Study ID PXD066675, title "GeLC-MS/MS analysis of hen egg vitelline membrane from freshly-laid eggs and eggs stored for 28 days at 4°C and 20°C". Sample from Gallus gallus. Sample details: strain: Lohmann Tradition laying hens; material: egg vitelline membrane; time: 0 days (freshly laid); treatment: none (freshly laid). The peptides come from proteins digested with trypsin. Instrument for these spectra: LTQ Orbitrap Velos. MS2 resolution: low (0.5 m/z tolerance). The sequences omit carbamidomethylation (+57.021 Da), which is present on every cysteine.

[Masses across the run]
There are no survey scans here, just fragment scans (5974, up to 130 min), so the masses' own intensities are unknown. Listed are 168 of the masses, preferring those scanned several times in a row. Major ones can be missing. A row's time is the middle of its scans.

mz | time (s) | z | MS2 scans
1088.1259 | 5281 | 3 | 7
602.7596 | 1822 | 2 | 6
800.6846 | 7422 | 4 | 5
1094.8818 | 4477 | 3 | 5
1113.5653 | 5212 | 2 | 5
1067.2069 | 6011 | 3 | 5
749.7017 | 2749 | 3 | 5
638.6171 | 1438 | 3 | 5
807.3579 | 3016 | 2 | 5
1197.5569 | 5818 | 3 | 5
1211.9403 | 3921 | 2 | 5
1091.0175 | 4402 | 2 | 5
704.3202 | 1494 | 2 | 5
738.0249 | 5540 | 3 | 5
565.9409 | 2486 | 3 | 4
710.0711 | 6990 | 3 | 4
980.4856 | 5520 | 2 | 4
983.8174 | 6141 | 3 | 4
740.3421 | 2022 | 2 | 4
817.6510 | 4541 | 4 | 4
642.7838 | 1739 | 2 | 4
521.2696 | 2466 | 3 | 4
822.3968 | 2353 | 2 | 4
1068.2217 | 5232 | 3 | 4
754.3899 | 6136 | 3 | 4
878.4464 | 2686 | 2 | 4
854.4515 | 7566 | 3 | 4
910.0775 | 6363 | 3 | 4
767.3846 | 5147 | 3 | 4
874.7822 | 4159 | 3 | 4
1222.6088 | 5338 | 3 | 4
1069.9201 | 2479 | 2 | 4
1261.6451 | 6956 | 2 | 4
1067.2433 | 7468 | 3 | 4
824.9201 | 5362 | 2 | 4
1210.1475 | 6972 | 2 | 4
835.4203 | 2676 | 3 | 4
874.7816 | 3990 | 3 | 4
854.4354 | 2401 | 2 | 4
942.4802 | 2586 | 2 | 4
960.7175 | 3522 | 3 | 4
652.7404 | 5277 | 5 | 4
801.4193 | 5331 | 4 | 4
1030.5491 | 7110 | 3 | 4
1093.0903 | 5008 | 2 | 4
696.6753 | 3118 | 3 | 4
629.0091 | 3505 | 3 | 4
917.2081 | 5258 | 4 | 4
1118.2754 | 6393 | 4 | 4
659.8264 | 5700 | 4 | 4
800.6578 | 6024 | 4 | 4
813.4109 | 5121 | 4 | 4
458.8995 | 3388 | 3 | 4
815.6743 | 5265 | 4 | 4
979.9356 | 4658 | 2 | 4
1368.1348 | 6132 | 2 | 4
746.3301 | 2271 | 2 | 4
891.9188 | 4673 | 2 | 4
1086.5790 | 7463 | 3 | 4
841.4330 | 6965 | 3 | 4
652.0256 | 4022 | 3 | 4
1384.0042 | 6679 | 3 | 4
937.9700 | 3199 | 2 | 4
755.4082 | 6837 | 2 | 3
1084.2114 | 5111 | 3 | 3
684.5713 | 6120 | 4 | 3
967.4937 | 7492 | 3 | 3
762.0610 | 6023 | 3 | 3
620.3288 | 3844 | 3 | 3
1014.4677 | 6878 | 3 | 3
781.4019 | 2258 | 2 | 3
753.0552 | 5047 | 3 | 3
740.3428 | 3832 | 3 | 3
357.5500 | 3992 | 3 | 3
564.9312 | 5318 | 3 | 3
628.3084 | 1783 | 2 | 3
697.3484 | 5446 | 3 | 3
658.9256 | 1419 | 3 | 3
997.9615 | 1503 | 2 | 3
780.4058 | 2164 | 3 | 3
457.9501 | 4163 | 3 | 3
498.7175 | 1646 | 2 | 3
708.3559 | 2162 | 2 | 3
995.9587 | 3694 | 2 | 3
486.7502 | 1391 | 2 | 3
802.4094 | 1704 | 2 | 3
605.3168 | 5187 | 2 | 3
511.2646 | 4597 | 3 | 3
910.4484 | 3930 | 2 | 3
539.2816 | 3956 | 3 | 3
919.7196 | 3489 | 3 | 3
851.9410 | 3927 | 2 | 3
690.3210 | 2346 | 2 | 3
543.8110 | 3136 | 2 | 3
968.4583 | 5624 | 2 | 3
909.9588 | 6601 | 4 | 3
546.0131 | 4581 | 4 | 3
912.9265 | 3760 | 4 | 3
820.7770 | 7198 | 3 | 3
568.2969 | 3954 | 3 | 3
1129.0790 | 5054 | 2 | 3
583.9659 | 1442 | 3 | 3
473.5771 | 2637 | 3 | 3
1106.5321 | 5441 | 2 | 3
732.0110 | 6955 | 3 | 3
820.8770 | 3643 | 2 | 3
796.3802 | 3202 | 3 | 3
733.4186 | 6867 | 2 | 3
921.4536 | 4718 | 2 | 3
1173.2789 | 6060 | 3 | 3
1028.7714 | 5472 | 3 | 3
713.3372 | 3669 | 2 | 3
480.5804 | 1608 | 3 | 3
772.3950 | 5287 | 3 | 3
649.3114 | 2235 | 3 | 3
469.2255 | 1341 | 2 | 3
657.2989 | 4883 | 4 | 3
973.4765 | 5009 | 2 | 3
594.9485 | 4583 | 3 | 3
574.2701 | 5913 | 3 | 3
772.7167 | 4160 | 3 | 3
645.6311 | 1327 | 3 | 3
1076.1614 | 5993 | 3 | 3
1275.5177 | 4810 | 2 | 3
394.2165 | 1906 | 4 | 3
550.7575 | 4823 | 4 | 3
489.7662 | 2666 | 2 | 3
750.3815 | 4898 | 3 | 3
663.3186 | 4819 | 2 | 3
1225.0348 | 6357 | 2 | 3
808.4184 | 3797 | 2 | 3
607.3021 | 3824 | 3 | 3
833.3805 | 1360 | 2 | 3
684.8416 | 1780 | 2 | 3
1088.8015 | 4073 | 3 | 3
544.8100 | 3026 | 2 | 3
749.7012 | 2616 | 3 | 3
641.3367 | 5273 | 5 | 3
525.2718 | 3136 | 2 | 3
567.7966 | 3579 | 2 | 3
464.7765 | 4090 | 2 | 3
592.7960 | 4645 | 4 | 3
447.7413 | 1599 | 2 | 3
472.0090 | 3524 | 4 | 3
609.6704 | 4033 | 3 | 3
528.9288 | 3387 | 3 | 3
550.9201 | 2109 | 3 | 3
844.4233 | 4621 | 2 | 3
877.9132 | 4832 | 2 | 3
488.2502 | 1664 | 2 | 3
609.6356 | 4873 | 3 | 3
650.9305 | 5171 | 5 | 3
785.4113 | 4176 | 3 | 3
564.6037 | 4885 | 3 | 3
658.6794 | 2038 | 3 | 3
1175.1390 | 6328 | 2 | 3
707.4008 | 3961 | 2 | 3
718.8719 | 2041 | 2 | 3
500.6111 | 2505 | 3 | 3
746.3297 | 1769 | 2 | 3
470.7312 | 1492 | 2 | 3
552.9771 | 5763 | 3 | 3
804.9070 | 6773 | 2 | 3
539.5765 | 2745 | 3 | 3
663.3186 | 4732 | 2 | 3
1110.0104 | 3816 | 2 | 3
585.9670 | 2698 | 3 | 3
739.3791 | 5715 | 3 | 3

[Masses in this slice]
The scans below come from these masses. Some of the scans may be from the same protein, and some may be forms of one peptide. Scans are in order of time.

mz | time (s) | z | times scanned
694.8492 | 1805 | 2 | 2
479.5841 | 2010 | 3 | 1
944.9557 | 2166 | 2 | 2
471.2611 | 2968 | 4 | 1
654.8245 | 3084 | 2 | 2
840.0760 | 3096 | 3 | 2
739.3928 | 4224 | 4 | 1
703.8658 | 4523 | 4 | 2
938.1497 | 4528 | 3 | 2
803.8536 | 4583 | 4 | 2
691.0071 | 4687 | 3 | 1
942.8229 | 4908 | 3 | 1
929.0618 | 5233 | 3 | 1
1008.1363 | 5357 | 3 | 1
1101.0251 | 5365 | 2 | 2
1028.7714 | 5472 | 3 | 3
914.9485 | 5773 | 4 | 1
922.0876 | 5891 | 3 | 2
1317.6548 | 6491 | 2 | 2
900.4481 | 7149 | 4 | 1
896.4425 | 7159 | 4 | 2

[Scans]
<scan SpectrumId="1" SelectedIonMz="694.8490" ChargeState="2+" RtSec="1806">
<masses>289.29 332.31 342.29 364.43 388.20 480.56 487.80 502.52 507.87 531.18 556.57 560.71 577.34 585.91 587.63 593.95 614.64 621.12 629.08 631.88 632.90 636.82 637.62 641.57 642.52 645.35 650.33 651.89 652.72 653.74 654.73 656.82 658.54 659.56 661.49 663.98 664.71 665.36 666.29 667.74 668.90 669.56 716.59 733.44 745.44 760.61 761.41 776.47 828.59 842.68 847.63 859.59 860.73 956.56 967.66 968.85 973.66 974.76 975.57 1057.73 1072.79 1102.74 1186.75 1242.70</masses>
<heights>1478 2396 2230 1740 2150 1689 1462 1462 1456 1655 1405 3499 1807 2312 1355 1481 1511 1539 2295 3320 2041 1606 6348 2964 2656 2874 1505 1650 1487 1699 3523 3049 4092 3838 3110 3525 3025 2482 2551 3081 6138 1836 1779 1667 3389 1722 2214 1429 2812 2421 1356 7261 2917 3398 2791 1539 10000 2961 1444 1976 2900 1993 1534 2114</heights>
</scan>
Fragment annotation: 332.31 y3 +KGK, 859.59 y7, 973.66 y8 +N, 1072.79 y9 +V, 1186.75 y10 +N, 637.62 y11++ +S, 716.59 b6, 1057.73 b9 +NNL, 1242.70 b11 +KG, 289.29 a3, 388.20 a4, 860.73 y7 iso1, 974.76 y8 iso1
What it could be:
#1 DSNVNWNNLKGK (99%)

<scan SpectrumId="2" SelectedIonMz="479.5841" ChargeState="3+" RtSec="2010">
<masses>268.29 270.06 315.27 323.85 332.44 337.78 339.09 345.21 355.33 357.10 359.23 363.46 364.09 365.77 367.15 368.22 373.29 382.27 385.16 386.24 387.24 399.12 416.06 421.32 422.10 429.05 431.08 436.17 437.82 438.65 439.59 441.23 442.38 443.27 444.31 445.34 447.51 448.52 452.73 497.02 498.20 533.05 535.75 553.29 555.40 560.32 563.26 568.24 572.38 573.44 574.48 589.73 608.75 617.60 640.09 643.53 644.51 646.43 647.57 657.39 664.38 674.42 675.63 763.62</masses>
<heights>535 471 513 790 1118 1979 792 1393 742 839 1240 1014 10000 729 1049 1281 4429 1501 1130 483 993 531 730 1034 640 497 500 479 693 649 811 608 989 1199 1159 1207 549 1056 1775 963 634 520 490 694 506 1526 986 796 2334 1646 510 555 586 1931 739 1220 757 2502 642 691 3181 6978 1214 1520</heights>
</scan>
Fragment annotation: 445.34 y4, 560.32 y5 +D, 674.42 y6 +N, 337.78 y6++, 387.24 y7++ +V, 437.82 y8++ +T, 563.26 b5, 664.38 b6 +T, 382.27 b7++ +V, 439.59 b8++ +N, 497.02 b9++ +D, 553.29 b10++ +L, 315.27 y3-NH3, 373.29 b7-H2O++, 617.60 b11++ or y11-H2O++
What it could be:
#1 KGTEFTVNDLQGK (99%)

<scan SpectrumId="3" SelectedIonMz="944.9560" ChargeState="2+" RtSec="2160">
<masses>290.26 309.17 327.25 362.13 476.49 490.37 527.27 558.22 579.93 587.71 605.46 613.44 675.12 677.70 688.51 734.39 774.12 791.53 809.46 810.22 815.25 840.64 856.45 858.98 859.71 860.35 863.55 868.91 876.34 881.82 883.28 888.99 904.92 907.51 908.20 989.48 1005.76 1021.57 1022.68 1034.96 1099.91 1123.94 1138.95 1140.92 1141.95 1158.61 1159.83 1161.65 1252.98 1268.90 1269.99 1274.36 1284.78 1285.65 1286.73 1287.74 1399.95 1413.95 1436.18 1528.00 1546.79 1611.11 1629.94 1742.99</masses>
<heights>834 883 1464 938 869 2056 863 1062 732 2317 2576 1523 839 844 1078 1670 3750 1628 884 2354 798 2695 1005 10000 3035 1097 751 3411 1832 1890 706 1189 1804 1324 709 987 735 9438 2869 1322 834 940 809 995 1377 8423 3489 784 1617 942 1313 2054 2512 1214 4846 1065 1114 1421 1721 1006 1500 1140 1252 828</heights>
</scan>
Fragment annotation: 476.49 y5, 605.46 y6 +E, 734.39 y7 +E, 1021.57 y10 +STV, 1158.61 y11 +H, 579.93 y11++, 1286.73 y12 +Q, 1546.79 y14 +FI, 774.12 y14++, 809.46 y15++ +A, 858.98 y16++ +V, 490.37 b5, 1284.78 b12, 815.25 b15++ +ENT, 1742.99 b17 +GG, 840.64 a8, 1022.68 y10 iso1, 1285.65 b12 iso1, 1287.74 y12 iso1
What it could be:
#1 GDVAFIQHSTVEENTGGK (99%)

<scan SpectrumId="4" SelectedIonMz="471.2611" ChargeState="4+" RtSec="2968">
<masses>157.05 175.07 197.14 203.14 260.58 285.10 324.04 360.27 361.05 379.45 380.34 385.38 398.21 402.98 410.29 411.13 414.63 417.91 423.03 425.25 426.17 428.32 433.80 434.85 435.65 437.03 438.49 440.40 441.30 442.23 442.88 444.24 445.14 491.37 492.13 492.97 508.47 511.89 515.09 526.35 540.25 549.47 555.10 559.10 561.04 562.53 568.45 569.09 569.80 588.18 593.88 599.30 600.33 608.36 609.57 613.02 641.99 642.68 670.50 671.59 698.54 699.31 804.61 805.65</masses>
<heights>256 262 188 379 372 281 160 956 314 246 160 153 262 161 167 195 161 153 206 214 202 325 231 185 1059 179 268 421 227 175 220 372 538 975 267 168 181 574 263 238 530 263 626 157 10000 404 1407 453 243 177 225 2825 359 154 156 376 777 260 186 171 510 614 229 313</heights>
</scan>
Fragment annotation: 491.37 y9++, 360.27 y10+++ +P, 568.45 y11++ +G, 641.99 y12++ +F, 698.54 y13++ +L, 561.04 y15+++ +FH, 599.30 y16+++ +D, 203.14 b2 +SD
What it could be:
#1 SDFHLFGPPGKKDPVLK (99%)

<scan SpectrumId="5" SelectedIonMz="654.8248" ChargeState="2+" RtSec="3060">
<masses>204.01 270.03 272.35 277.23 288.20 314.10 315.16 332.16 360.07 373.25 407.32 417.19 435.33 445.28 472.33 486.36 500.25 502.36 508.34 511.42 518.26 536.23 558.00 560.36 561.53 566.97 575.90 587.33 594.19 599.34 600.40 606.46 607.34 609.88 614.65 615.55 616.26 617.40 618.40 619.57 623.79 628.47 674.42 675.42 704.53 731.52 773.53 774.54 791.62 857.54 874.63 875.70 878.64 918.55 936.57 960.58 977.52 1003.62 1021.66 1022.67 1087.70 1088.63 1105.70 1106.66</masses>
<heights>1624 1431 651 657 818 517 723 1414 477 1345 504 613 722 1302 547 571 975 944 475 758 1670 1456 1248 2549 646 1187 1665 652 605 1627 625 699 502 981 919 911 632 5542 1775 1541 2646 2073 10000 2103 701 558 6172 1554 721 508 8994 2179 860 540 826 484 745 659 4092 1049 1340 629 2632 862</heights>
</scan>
Compared with scan 2, the neutral mass is about 128.10 Da lighter. Recurring here: scan 2's y4, y5 and y6. Moved by the same mass: that scan's b5 to 435.33 (b4 here), b6 to 536.23 (b5 here).
Fragment annotation: 204.01 y2 +GK, 332.16 y3 +Q, 445.28 y4 +L, 560.36 y5 +D, 674.42 y6 +N, 773.53 y7 +V, 874.63 y8 +T, 1021.66 y9 +F, 511.42 y9++, 575.90 y10++ +E, 288.20 b3 +GTE, 435.33 b4 +F, 536.23 b5 +T, 977.52 b9, 1105.70 b10 +Q, 314.10 y3-H2O, 315.16 y3-NH3, 857.54 y8-NH3, 1003.62 y9-H2O, 270.03 b3-H2O, 417.19 b4-H2O, 518.26 b5-H2O, 731.52 b7-H2O, 960.58 b9-NH3, 1087.70 b10-H2O, 407.32 a4, 508.34 a5, 617.40 b6-H2O or y11-H2O++, 561.53 y5 iso1, 675.42 y6 iso1, 774.54 y7 iso1, 875.70 y8 iso1, 1022.67 y9 iso1, 1106.66 b10 iso1
What it could be:
#1 GTEFTVNDLQGK (99%)

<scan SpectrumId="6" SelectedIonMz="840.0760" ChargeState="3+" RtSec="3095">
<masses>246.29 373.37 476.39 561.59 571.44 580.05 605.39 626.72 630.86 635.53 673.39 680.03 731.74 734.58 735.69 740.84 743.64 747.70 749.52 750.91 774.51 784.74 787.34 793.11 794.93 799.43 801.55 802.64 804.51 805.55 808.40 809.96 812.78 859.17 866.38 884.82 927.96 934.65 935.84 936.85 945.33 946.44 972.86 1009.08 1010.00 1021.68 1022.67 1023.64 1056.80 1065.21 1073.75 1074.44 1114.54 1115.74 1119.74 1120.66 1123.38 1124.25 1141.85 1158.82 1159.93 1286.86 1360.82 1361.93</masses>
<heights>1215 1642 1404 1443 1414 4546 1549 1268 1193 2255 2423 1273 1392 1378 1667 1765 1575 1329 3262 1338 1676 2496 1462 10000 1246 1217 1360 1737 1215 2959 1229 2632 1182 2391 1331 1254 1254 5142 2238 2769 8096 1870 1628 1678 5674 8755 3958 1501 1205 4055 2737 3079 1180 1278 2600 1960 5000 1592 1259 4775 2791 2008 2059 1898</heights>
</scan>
Compared with scan 3, this peptide measures about 629.31 Da heavier. Recurring here: that scan's y5, y6, y7, y10, y11++, y12 and y16++. Moved by the same mass: that scan's b5 to 1119.74 (b10 here).
Fragment annotation: 476.39 y5, 605.39 y6 +E, 734.58 y7 +E, 934.65 y9 +TV, 1021.68 y10 +S, 580.05 y11++ +H, 1286.86 y12 +Q, 859.17 y16++, 945.33 y18++ +GD, 1009.08 y19++ +K, 673.39 y19+++, 1073.75 y20++ +E, 1123.38 y21++ +V, 373.37 b3 +CLV, 802.64 b7, 1119.74 b10 +VAF, 1360.82 b12 +IQ, 793.11 b14++ +HS, 246.29 a2, 749.52 b13++ or y21+++, 935.84 y9 iso1, 1022.67 y10 iso1, 1120.66 b10 iso1, 1361.93 b12 iso1
What it could be:
#1 CLVEKGDVAFIQHSTVEENTGGK (99%)

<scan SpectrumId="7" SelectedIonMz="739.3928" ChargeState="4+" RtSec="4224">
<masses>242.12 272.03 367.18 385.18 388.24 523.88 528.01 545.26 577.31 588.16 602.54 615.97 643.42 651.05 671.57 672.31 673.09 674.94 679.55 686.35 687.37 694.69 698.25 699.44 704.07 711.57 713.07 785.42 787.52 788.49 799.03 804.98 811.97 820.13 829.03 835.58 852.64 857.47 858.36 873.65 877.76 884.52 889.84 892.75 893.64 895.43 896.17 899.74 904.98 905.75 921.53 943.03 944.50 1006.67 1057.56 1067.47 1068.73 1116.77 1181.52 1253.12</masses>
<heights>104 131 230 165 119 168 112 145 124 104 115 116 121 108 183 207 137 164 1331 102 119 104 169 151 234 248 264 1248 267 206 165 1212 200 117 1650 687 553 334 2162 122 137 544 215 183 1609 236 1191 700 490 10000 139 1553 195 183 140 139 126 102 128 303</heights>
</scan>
Fragment annotation: 852.64 y16++
What it could be:
#1 LKPIAAEVYEHTEGSTTSYYAVAVVKK (90%)

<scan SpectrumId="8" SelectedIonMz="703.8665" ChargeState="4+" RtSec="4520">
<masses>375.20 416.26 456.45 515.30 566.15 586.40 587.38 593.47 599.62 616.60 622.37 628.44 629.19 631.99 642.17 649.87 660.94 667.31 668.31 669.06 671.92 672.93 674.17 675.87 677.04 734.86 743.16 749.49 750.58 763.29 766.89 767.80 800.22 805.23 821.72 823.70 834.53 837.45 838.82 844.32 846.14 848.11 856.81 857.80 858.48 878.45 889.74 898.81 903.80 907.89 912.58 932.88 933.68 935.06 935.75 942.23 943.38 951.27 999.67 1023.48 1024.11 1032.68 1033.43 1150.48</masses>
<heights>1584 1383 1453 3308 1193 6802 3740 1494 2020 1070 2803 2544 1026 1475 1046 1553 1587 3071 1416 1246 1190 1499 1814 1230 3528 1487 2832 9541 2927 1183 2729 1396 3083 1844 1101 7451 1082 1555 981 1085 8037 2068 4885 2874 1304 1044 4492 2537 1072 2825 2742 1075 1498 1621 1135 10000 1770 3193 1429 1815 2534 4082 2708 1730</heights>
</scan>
Fragment annotation: 416.26 y4, 515.30 y5 +V, 586.40 y6 +A, 749.49 y7 +Y, 912.58 y8 +Y, 999.67 y9 +S, 951.27 b18++, 1032.68 b19++ +Y, 823.70 b23+++, 889.74 b25+++ +VV, 848.11 b16-H2O++ or y16-H2O++, 750.58 y7 iso1
What it could be:
#1 LKPVAAEVYEHTEGSTTSYYAVAVVK (99%)

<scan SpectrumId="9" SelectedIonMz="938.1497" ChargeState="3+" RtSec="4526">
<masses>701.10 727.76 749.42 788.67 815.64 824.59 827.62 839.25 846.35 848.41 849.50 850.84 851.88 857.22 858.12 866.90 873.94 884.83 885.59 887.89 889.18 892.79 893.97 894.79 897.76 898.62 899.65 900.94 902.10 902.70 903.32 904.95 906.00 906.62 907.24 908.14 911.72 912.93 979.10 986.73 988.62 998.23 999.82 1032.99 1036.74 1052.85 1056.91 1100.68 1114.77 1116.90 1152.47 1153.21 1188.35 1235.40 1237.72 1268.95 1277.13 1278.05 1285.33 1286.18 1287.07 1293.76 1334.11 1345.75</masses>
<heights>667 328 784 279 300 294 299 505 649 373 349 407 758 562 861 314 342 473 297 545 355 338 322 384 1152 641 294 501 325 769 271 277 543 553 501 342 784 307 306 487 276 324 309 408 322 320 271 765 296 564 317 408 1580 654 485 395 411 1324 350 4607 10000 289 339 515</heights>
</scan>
Fragment annotation: 749.42 y7, 1345.75 y13, 1188.35 y22++, 1286.18 y24++ +PV, 858.12 y24+++, 1278.05 y24-NH3++
What it could be:
#1 LKPVAAEVYEHTEGSTTSYYAVAVVK (99%)

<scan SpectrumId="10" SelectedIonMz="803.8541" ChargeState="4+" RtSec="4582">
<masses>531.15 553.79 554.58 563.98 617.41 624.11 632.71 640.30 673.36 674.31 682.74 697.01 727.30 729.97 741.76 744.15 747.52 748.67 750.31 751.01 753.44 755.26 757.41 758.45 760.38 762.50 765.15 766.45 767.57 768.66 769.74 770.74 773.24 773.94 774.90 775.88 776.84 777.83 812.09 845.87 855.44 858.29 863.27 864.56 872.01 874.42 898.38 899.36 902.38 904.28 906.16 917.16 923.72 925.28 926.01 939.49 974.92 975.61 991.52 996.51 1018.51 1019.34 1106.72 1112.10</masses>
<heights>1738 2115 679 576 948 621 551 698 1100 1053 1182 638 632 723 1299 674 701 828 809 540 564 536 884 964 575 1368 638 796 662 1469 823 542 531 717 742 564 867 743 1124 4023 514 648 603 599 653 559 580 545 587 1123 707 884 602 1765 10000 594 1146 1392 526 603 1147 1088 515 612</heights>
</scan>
Fragment annotation: 553.79 y10++, 747.52 y14++, 845.87 y16++ +VP, 925.28 y17++ +C, 617.41 y17+++, 974.92 y18++ +V, 1018.51 y19++ +S, 863.27 b7, 991.52 b8 +Q, 762.50 b12++, 812.09 b13++ +V, 758.45 y7-H2O, 531.15 b5-NH3 or y15+++
What it could be:
#1 KSDCGEWQWSVCVPTNGDCGLGTREGTR (90%)

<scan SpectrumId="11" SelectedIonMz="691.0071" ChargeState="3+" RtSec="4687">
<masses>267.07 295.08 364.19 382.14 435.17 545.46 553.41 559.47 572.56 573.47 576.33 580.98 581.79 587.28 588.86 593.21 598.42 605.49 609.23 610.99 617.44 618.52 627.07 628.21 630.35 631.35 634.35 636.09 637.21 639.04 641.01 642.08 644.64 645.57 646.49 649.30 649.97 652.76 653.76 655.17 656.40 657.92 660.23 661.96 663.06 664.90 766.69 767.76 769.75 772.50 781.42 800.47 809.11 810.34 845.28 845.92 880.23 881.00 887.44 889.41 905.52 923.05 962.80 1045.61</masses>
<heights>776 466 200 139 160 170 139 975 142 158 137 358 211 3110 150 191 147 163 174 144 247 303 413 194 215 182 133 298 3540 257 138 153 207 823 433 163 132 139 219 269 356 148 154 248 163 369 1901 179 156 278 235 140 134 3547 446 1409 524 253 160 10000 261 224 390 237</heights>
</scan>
Fragment annotation: 637.21 y11++, 766.69 y13++ +CV, 810.34 y14++ +S, 845.92 y15++ +A, 889.41 y16++ +S, 962.80 y17++ +F, 295.08 b2 +FF, 781.42 b7-H2O, 267.07 a2, 559.47 y4-NH3 or y9++
What it could be:
#1 FFSASCVPGATIEQKLCR (90%)

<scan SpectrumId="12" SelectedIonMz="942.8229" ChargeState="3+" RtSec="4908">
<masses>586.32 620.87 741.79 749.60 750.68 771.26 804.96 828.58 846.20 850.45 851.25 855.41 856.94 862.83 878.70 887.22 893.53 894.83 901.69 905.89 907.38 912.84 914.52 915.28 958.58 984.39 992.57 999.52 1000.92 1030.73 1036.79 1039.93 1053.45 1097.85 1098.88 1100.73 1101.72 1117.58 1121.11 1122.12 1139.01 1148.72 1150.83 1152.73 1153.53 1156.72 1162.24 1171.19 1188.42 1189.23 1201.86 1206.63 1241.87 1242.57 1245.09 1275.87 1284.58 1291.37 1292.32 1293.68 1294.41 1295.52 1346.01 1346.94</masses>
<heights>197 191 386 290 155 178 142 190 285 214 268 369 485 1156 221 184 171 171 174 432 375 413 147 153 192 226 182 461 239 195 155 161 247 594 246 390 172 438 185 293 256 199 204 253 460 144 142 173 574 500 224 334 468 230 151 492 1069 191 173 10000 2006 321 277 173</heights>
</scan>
Fragment annotation: 749.60 y7, 999.52 y9 +SY, 1100.73 y10 +T, 1201.86 y11 +T, 1346.01 y13 +GS, 1152.73 y21++, 1188.42 y22++ +A, 862.83 y24+++ +PI, 1241.87 b23++, 1284.58 y24-H2O++, 750.68 y7 iso1, 1101.72 y10 iso1, 1346.94 y13 iso1
What it could be:
#1 LKPIAAEVYEHTEGSTTSYYAVAVVK (99%)

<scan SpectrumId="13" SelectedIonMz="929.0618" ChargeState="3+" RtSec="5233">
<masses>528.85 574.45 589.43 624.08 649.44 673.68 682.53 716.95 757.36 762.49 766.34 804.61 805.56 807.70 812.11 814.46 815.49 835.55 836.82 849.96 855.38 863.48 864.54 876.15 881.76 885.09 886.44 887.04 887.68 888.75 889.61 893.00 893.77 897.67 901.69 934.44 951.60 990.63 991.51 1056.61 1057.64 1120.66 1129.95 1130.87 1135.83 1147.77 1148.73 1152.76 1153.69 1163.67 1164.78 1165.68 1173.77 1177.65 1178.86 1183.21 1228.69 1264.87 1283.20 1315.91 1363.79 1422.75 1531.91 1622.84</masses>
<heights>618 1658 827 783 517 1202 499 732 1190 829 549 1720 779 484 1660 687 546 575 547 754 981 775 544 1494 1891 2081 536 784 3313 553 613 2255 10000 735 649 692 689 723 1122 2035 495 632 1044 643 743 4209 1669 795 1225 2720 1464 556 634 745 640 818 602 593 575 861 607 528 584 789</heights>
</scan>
Fragment annotation: 1163.67 y11, 1422.75 y13 +CV, 804.61 y15++ +SV, 1147.77 y20++, 863.48 b7, 991.51 b8 +Q, 1177.65 b9 +W, 589.43 b9++, 682.53 b11++ +SV, 762.49 b12++ +C, 1622.84 b13 +V, 812.11 b13++, 864.54 b7 iso1, 1164.78 y11 iso1
What it could be:
#1 KSDCGEWQWSVCVP[Oxidation]TNGDCGLGTR (30%)

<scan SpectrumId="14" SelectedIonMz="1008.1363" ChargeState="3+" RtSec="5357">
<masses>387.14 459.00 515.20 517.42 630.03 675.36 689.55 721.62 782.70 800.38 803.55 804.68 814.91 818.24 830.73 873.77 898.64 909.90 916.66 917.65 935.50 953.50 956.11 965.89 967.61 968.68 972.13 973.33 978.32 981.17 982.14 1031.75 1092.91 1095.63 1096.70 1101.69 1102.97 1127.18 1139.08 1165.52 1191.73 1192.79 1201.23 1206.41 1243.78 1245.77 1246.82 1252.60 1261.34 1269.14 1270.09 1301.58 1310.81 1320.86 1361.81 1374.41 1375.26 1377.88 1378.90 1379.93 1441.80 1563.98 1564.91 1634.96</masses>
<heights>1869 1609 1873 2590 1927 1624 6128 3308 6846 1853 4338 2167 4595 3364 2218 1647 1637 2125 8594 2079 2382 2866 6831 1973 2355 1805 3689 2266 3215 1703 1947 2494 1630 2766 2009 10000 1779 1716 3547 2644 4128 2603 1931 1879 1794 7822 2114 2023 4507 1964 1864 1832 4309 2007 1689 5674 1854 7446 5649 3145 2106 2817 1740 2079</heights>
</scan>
Fragment annotation: 517.42 y4, 689.55 y6 +TA, 803.55 y7 +N, 916.66 y8 +L, 459.00 y8++, 1031.75 y9 +D, 1191.73 y10 +C, 1320.86 y11 +E, 1377.88 y12 +G, 1563.98 y13 +W, 782.70 y13++, 1634.96 y14 +A, 818.24 y14++, 956.11 y16++ +FQ[Deamidated], 1101.69 y18++ +YQ, 1165.52 y19++ +K, 1245.77 y20++ +C, 965.89 y24+++, 898.64 y8-H2O, 675.36 b6-H2O, 1095.63 b9-NH3, 721.62 b12-H2O++, 1374.41 y23++ or b23++, 804.68 y7 iso1, 917.65 y8 iso1, 1096.70 b9-NH3 iso1, 1192.79 y10 iso1, 1378.90 y12 iso1, 1564.91 y13 iso1
What it could be:
#1 QFGAECKYQFQ[Deamidated]AWGECDLNTALKTR (65%)
#2 QFGAECKYQ[Deamidated]FQAWGECDLNTALKTR (10%)
#3 QFGAECKYQFQAWGECDLN[Deamidated]TALKTR (5%)
These differ only in where the modification sits.

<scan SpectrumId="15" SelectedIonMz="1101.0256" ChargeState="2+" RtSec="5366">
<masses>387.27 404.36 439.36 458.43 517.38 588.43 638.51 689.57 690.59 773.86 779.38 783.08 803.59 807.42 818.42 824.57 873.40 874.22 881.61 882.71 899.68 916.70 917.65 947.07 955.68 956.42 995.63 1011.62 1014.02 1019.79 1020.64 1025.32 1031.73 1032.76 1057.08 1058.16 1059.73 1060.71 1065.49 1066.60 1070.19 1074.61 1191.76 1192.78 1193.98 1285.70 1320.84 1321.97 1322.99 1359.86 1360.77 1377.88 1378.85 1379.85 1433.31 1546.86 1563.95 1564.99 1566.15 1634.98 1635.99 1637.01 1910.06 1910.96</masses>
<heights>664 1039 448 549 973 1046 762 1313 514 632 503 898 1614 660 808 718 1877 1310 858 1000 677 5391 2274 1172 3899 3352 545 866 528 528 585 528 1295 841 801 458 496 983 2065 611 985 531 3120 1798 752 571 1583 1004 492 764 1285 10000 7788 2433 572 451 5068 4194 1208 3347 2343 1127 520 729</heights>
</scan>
Fragment annotation: 404.36 y3 +KTR, 517.38 y4 +L, 588.43 y5 +A, 689.57 y6 +T, 803.59 y7 +N, 916.70 y8 +L, 1031.73 y9 +D, 1191.76 y10 +C, 1320.84 y11 +E, 1377.88 y12 +G, 1563.95 y13 +W, 1634.98 y14 +A, 1910.06 y16 +FQ, 955.68 y16++, 1019.79 y17++ +Q, 439.36 b3 +YQF, 638.51 b5 +QA, 824.57 b6 +W, 881.61 b7 +G, 1285.70 b10 +ECD, 387.27 y3-NH3, 899.68 y8-NH3, 1359.86 y12-H2O, 1360.77 y12-NH3, 1546.86 y13-NH3, 807.42 b6-NH3, 690.59 y6 iso1, 917.65 y8 iso1, 1032.76 y9 iso1, 1192.78 y10 iso1, 1321.97 y11 iso1, 1378.85 y12 iso1, 1564.99 y13 iso1, 1635.99 y14 iso1, 1910.96 y16 iso1
What it could be:
#1 YQFQAWGECDLNTALKTR (99%)

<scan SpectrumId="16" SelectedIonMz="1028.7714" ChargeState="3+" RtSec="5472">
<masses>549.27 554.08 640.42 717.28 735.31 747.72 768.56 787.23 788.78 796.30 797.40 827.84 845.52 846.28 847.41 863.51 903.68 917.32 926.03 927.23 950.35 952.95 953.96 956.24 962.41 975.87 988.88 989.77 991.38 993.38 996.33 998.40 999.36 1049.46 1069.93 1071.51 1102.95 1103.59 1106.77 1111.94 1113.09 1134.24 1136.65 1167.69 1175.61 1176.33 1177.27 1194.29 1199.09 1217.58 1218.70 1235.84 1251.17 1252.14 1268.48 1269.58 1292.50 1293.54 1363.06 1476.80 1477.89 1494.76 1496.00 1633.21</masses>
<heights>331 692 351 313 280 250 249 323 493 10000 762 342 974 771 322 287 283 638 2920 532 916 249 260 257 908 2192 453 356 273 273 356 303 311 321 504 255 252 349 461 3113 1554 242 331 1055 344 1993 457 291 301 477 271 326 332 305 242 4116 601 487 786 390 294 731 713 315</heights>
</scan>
Fragment annotation: 845.52 y16++, 1111.94 y20++, 1175.61 y21++ +Q, 549.27 b5, 735.31 b6 +W, 1049.46 b8 +QW, 1494.76 b12, 1069.93 b18++, 717.28 b6-H2O, 796.30 b13++ or y15++
What it could be:
#1 SDCGEWQWSVCVPTNGDCGLGTREGTR (90%)

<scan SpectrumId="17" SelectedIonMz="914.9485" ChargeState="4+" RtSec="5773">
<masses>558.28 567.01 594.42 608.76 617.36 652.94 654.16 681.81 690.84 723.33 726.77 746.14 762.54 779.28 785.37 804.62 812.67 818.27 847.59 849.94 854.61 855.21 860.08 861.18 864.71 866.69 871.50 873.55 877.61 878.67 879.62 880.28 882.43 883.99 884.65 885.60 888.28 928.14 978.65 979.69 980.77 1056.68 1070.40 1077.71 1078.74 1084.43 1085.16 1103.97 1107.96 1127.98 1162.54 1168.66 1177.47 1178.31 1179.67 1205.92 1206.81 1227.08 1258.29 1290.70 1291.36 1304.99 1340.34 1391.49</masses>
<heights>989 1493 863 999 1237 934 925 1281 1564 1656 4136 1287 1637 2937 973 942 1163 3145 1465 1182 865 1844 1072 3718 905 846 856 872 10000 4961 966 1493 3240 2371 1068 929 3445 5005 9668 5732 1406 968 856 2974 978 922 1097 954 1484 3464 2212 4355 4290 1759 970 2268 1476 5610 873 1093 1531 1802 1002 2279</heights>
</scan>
Fragment annotation: -
What it could be: unassigned

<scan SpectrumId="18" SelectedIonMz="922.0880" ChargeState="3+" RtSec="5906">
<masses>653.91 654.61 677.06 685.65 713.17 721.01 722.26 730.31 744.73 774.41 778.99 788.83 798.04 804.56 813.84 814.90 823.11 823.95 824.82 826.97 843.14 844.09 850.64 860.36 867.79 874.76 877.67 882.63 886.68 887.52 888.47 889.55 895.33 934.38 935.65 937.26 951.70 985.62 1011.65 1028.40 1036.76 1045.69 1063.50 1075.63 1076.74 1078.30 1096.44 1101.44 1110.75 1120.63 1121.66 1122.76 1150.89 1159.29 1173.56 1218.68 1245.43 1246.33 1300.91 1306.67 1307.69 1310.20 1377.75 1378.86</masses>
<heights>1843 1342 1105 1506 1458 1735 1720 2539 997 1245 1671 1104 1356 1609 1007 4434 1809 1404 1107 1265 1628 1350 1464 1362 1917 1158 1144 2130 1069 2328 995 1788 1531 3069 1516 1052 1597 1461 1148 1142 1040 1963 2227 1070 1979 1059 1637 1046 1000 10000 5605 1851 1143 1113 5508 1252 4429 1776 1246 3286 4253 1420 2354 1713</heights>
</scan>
Fragment annotation: 774.41 y7, 934.38 y8 +C, 1063.50 y9 +E, 1120.63 y10 +G, 1306.67 y11 +W, 653.91 y11++, 1377.75 y12 +A, 826.97 y14++ +FQ, 1036.76 y17++ +KYQ, 1245.43 y21++, 823.11 b13++, 1121.66 y10 iso1, 1378.86 y12 iso1
What it could be:
#1 QFGAECKYQFQAWGECDLNTALK (90%)

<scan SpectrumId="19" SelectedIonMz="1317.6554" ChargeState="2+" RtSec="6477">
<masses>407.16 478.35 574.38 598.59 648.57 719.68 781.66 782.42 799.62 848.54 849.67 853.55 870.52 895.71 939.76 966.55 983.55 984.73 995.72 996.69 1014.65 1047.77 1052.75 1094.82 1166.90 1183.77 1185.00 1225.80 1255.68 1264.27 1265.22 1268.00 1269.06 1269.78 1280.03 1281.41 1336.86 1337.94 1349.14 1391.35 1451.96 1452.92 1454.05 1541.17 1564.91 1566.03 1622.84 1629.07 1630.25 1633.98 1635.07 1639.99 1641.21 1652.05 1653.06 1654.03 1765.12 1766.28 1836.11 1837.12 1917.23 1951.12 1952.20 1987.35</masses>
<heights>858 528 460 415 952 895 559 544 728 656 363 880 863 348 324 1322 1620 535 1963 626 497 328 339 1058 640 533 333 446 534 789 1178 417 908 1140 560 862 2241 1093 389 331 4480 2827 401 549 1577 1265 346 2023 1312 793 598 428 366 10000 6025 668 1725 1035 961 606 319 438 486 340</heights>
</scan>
Fragment annotation: 478.35 y4, 648.57 y6 +GL, 719.68 y7 +A, 848.54 y8 +E, 995.72 y9 +F, 1094.82 y10 +V, 1280.03 y12 +GQ, 1336.86 y13 +G, 1451.96 y14 +D, 1564.91 y15 +L, 1652.05 y16 +S, 1765.12 y17 +I, 1836.11 y18 +A, 1951.12 y19 +D, 1225.80 y24++, 799.62 b8, 870.52 b9 +A, 983.55 b10 +I, 1183.77 b12 +SL, 1639.99 b17, 1633.98 y16-H2O, 781.66 b8-H2O, 853.55 b9-NH3, 966.55 b10-NH3, 1052.75 b11-H2O, 1166.90 b12-NH3, 849.67 y8 iso1, 984.73 b10 iso1, 996.69 y9 iso1, 1337.94 y13 iso1, 1452.92 y14 iso1, 1566.03 y15 iso1, 1653.06 y16 iso1, 1766.28 y17 iso1, 1837.12 y18 iso1, 1952.20 y19 iso1
What it could be:
#1 AIANNEADAISLDGGQVFEAGLAPYK (99%)

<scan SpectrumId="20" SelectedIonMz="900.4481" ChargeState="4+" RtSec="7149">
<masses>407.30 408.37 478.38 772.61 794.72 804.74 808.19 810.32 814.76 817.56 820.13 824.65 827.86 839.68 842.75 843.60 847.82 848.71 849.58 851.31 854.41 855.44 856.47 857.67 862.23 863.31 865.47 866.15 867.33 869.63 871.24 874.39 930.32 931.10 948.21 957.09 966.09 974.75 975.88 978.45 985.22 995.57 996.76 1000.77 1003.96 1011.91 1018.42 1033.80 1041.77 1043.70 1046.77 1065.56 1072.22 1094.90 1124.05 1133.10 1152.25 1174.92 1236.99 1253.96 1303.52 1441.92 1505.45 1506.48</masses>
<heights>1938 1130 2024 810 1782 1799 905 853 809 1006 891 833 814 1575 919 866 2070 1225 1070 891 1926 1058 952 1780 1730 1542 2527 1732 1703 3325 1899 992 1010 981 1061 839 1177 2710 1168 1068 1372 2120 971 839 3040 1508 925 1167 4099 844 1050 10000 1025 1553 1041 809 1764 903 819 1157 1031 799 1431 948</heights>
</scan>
Fragment annotation: 407.30 y3 +PYK, 478.38 y4 +A, 995.57 y9, 1011.91 y20++, 1133.10 y22++ +NE, 974.75 b18++, 1065.56 b20-H2O++, 1018.42 b19++ or b9-H2O, 996.76 y9 iso1
What it could be:
#1 ATYLDCIKAIANNEADAISLDGGQVFEAGLAPYK (90%)

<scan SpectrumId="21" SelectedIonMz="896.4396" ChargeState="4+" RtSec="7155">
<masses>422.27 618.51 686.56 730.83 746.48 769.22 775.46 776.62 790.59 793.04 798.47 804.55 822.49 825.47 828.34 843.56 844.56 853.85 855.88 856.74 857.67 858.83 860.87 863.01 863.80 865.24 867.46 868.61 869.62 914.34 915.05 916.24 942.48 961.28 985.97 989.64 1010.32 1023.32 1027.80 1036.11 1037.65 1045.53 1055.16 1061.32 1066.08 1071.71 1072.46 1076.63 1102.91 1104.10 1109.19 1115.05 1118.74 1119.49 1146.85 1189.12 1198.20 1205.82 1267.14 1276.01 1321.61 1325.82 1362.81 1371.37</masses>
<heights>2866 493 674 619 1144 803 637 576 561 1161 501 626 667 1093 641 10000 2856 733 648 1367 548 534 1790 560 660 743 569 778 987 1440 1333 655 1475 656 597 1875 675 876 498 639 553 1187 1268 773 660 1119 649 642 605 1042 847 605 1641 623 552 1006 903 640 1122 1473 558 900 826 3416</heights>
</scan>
Fragment annotation: 618.51 y5, 746.48 y7 +GA, 843.56 y8 +P, 422.27 y8++, 942.48 y9 +V, 1071.71 y30+++, 686.56 b6, 1072.46 b10, 1118.74 b21++, 825.47 y8-H2O, 863.01 b17-H2O++, 844.56 y8 iso1
What it could be:
#1 GAIEWEGIESGSVEQAVAKFFSASCVPGATIEQK (90%)

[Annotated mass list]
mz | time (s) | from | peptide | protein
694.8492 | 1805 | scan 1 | DSNVNWNNLKGK | Ovotransferrin (P02789)
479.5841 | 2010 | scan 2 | KGTEFTVNDLQGK | Ovotransferrin (P02789)
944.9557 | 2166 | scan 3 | GDVAFIQHSTVEENTGGK | Ovotransferrin (P02789)
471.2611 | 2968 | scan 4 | SDFHLFGPPGKKDPVLK | Ovotransferrin (P02789)
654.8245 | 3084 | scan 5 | GTEFTVNDLQGK | Ovotransferrin (P02789)
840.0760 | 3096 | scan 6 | CLVEKGDVAFIQHSTVEENTGGK | Ovotransferrin (P02789)
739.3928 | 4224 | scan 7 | LKPIAAEVYEHTEGSTTSYYAVAVVKK | Ovotransferrin (P02789)
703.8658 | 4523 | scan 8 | LKPVAAEVYEHTEGSTTSYYAVAVVK | a variant or close relative of Ovotransferrin (P02789)
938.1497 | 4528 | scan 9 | LKPVAAEVYEHTEGSTTSYYAVAVVK | a variant or close relative of Ovotransferrin (P02789)
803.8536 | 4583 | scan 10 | KSDCGEWQWSVCVPTNGDCGLGTREGTR | PTN
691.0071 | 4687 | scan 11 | FFSASCVPGATIEQKLCR | Ovotransferrin (P02789)
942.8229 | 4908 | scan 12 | LKPIAAEVYEHTEGSTTSYYAVAVVK | Ovotransferrin (P02789)
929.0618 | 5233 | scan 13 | KSDCGEWQWSVCVP[Oxidation]TNGDCGLGTR (only a guess) | PTN, if the peptide is right
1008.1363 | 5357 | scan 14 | QFGAECKYQFQ[Deamidated]AWGECDLNTALKTR (site uncertain) | PTN
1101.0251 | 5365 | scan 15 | YQFQAWGECDLNTALKTR | PTN
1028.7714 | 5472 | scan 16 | SDCGEWQWSVCVPTNGDCGLGTREGTR | PTN
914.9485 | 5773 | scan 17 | not assigned | -
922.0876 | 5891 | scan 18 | QFGAECKYQFQAWGECDLNTALK | PTN
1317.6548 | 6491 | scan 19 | AIANNEADAISLDGGQVFEAGLAPYK | a variant or close relative of Ovotransferrin (P02789)
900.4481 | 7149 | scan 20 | ATYLDCIKAIANNEADAISLDGGQVFEAGLAPYK | a variant or close relative of Ovotransferrin (P02789)
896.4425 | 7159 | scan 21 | GAIEWEGIESGSVEQAVAKFFSASCVPGATIEQK | Ovotransferrin (P02789)

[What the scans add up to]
- Scans 1, 2, 3, 4, 5, 6, 7, 8, 9, 11, 12, 19, 20 and 21: 13 peptides of Ovotransferrin (P02789) or of its close relatives.
- Scans 10, 14, 15, 16 and 18: 5 peptides of Pleiotrophin (PTN, P32760). These scans cover residues 42-69 and 92-116 of its 165 residues. Scan 13 may belong here too.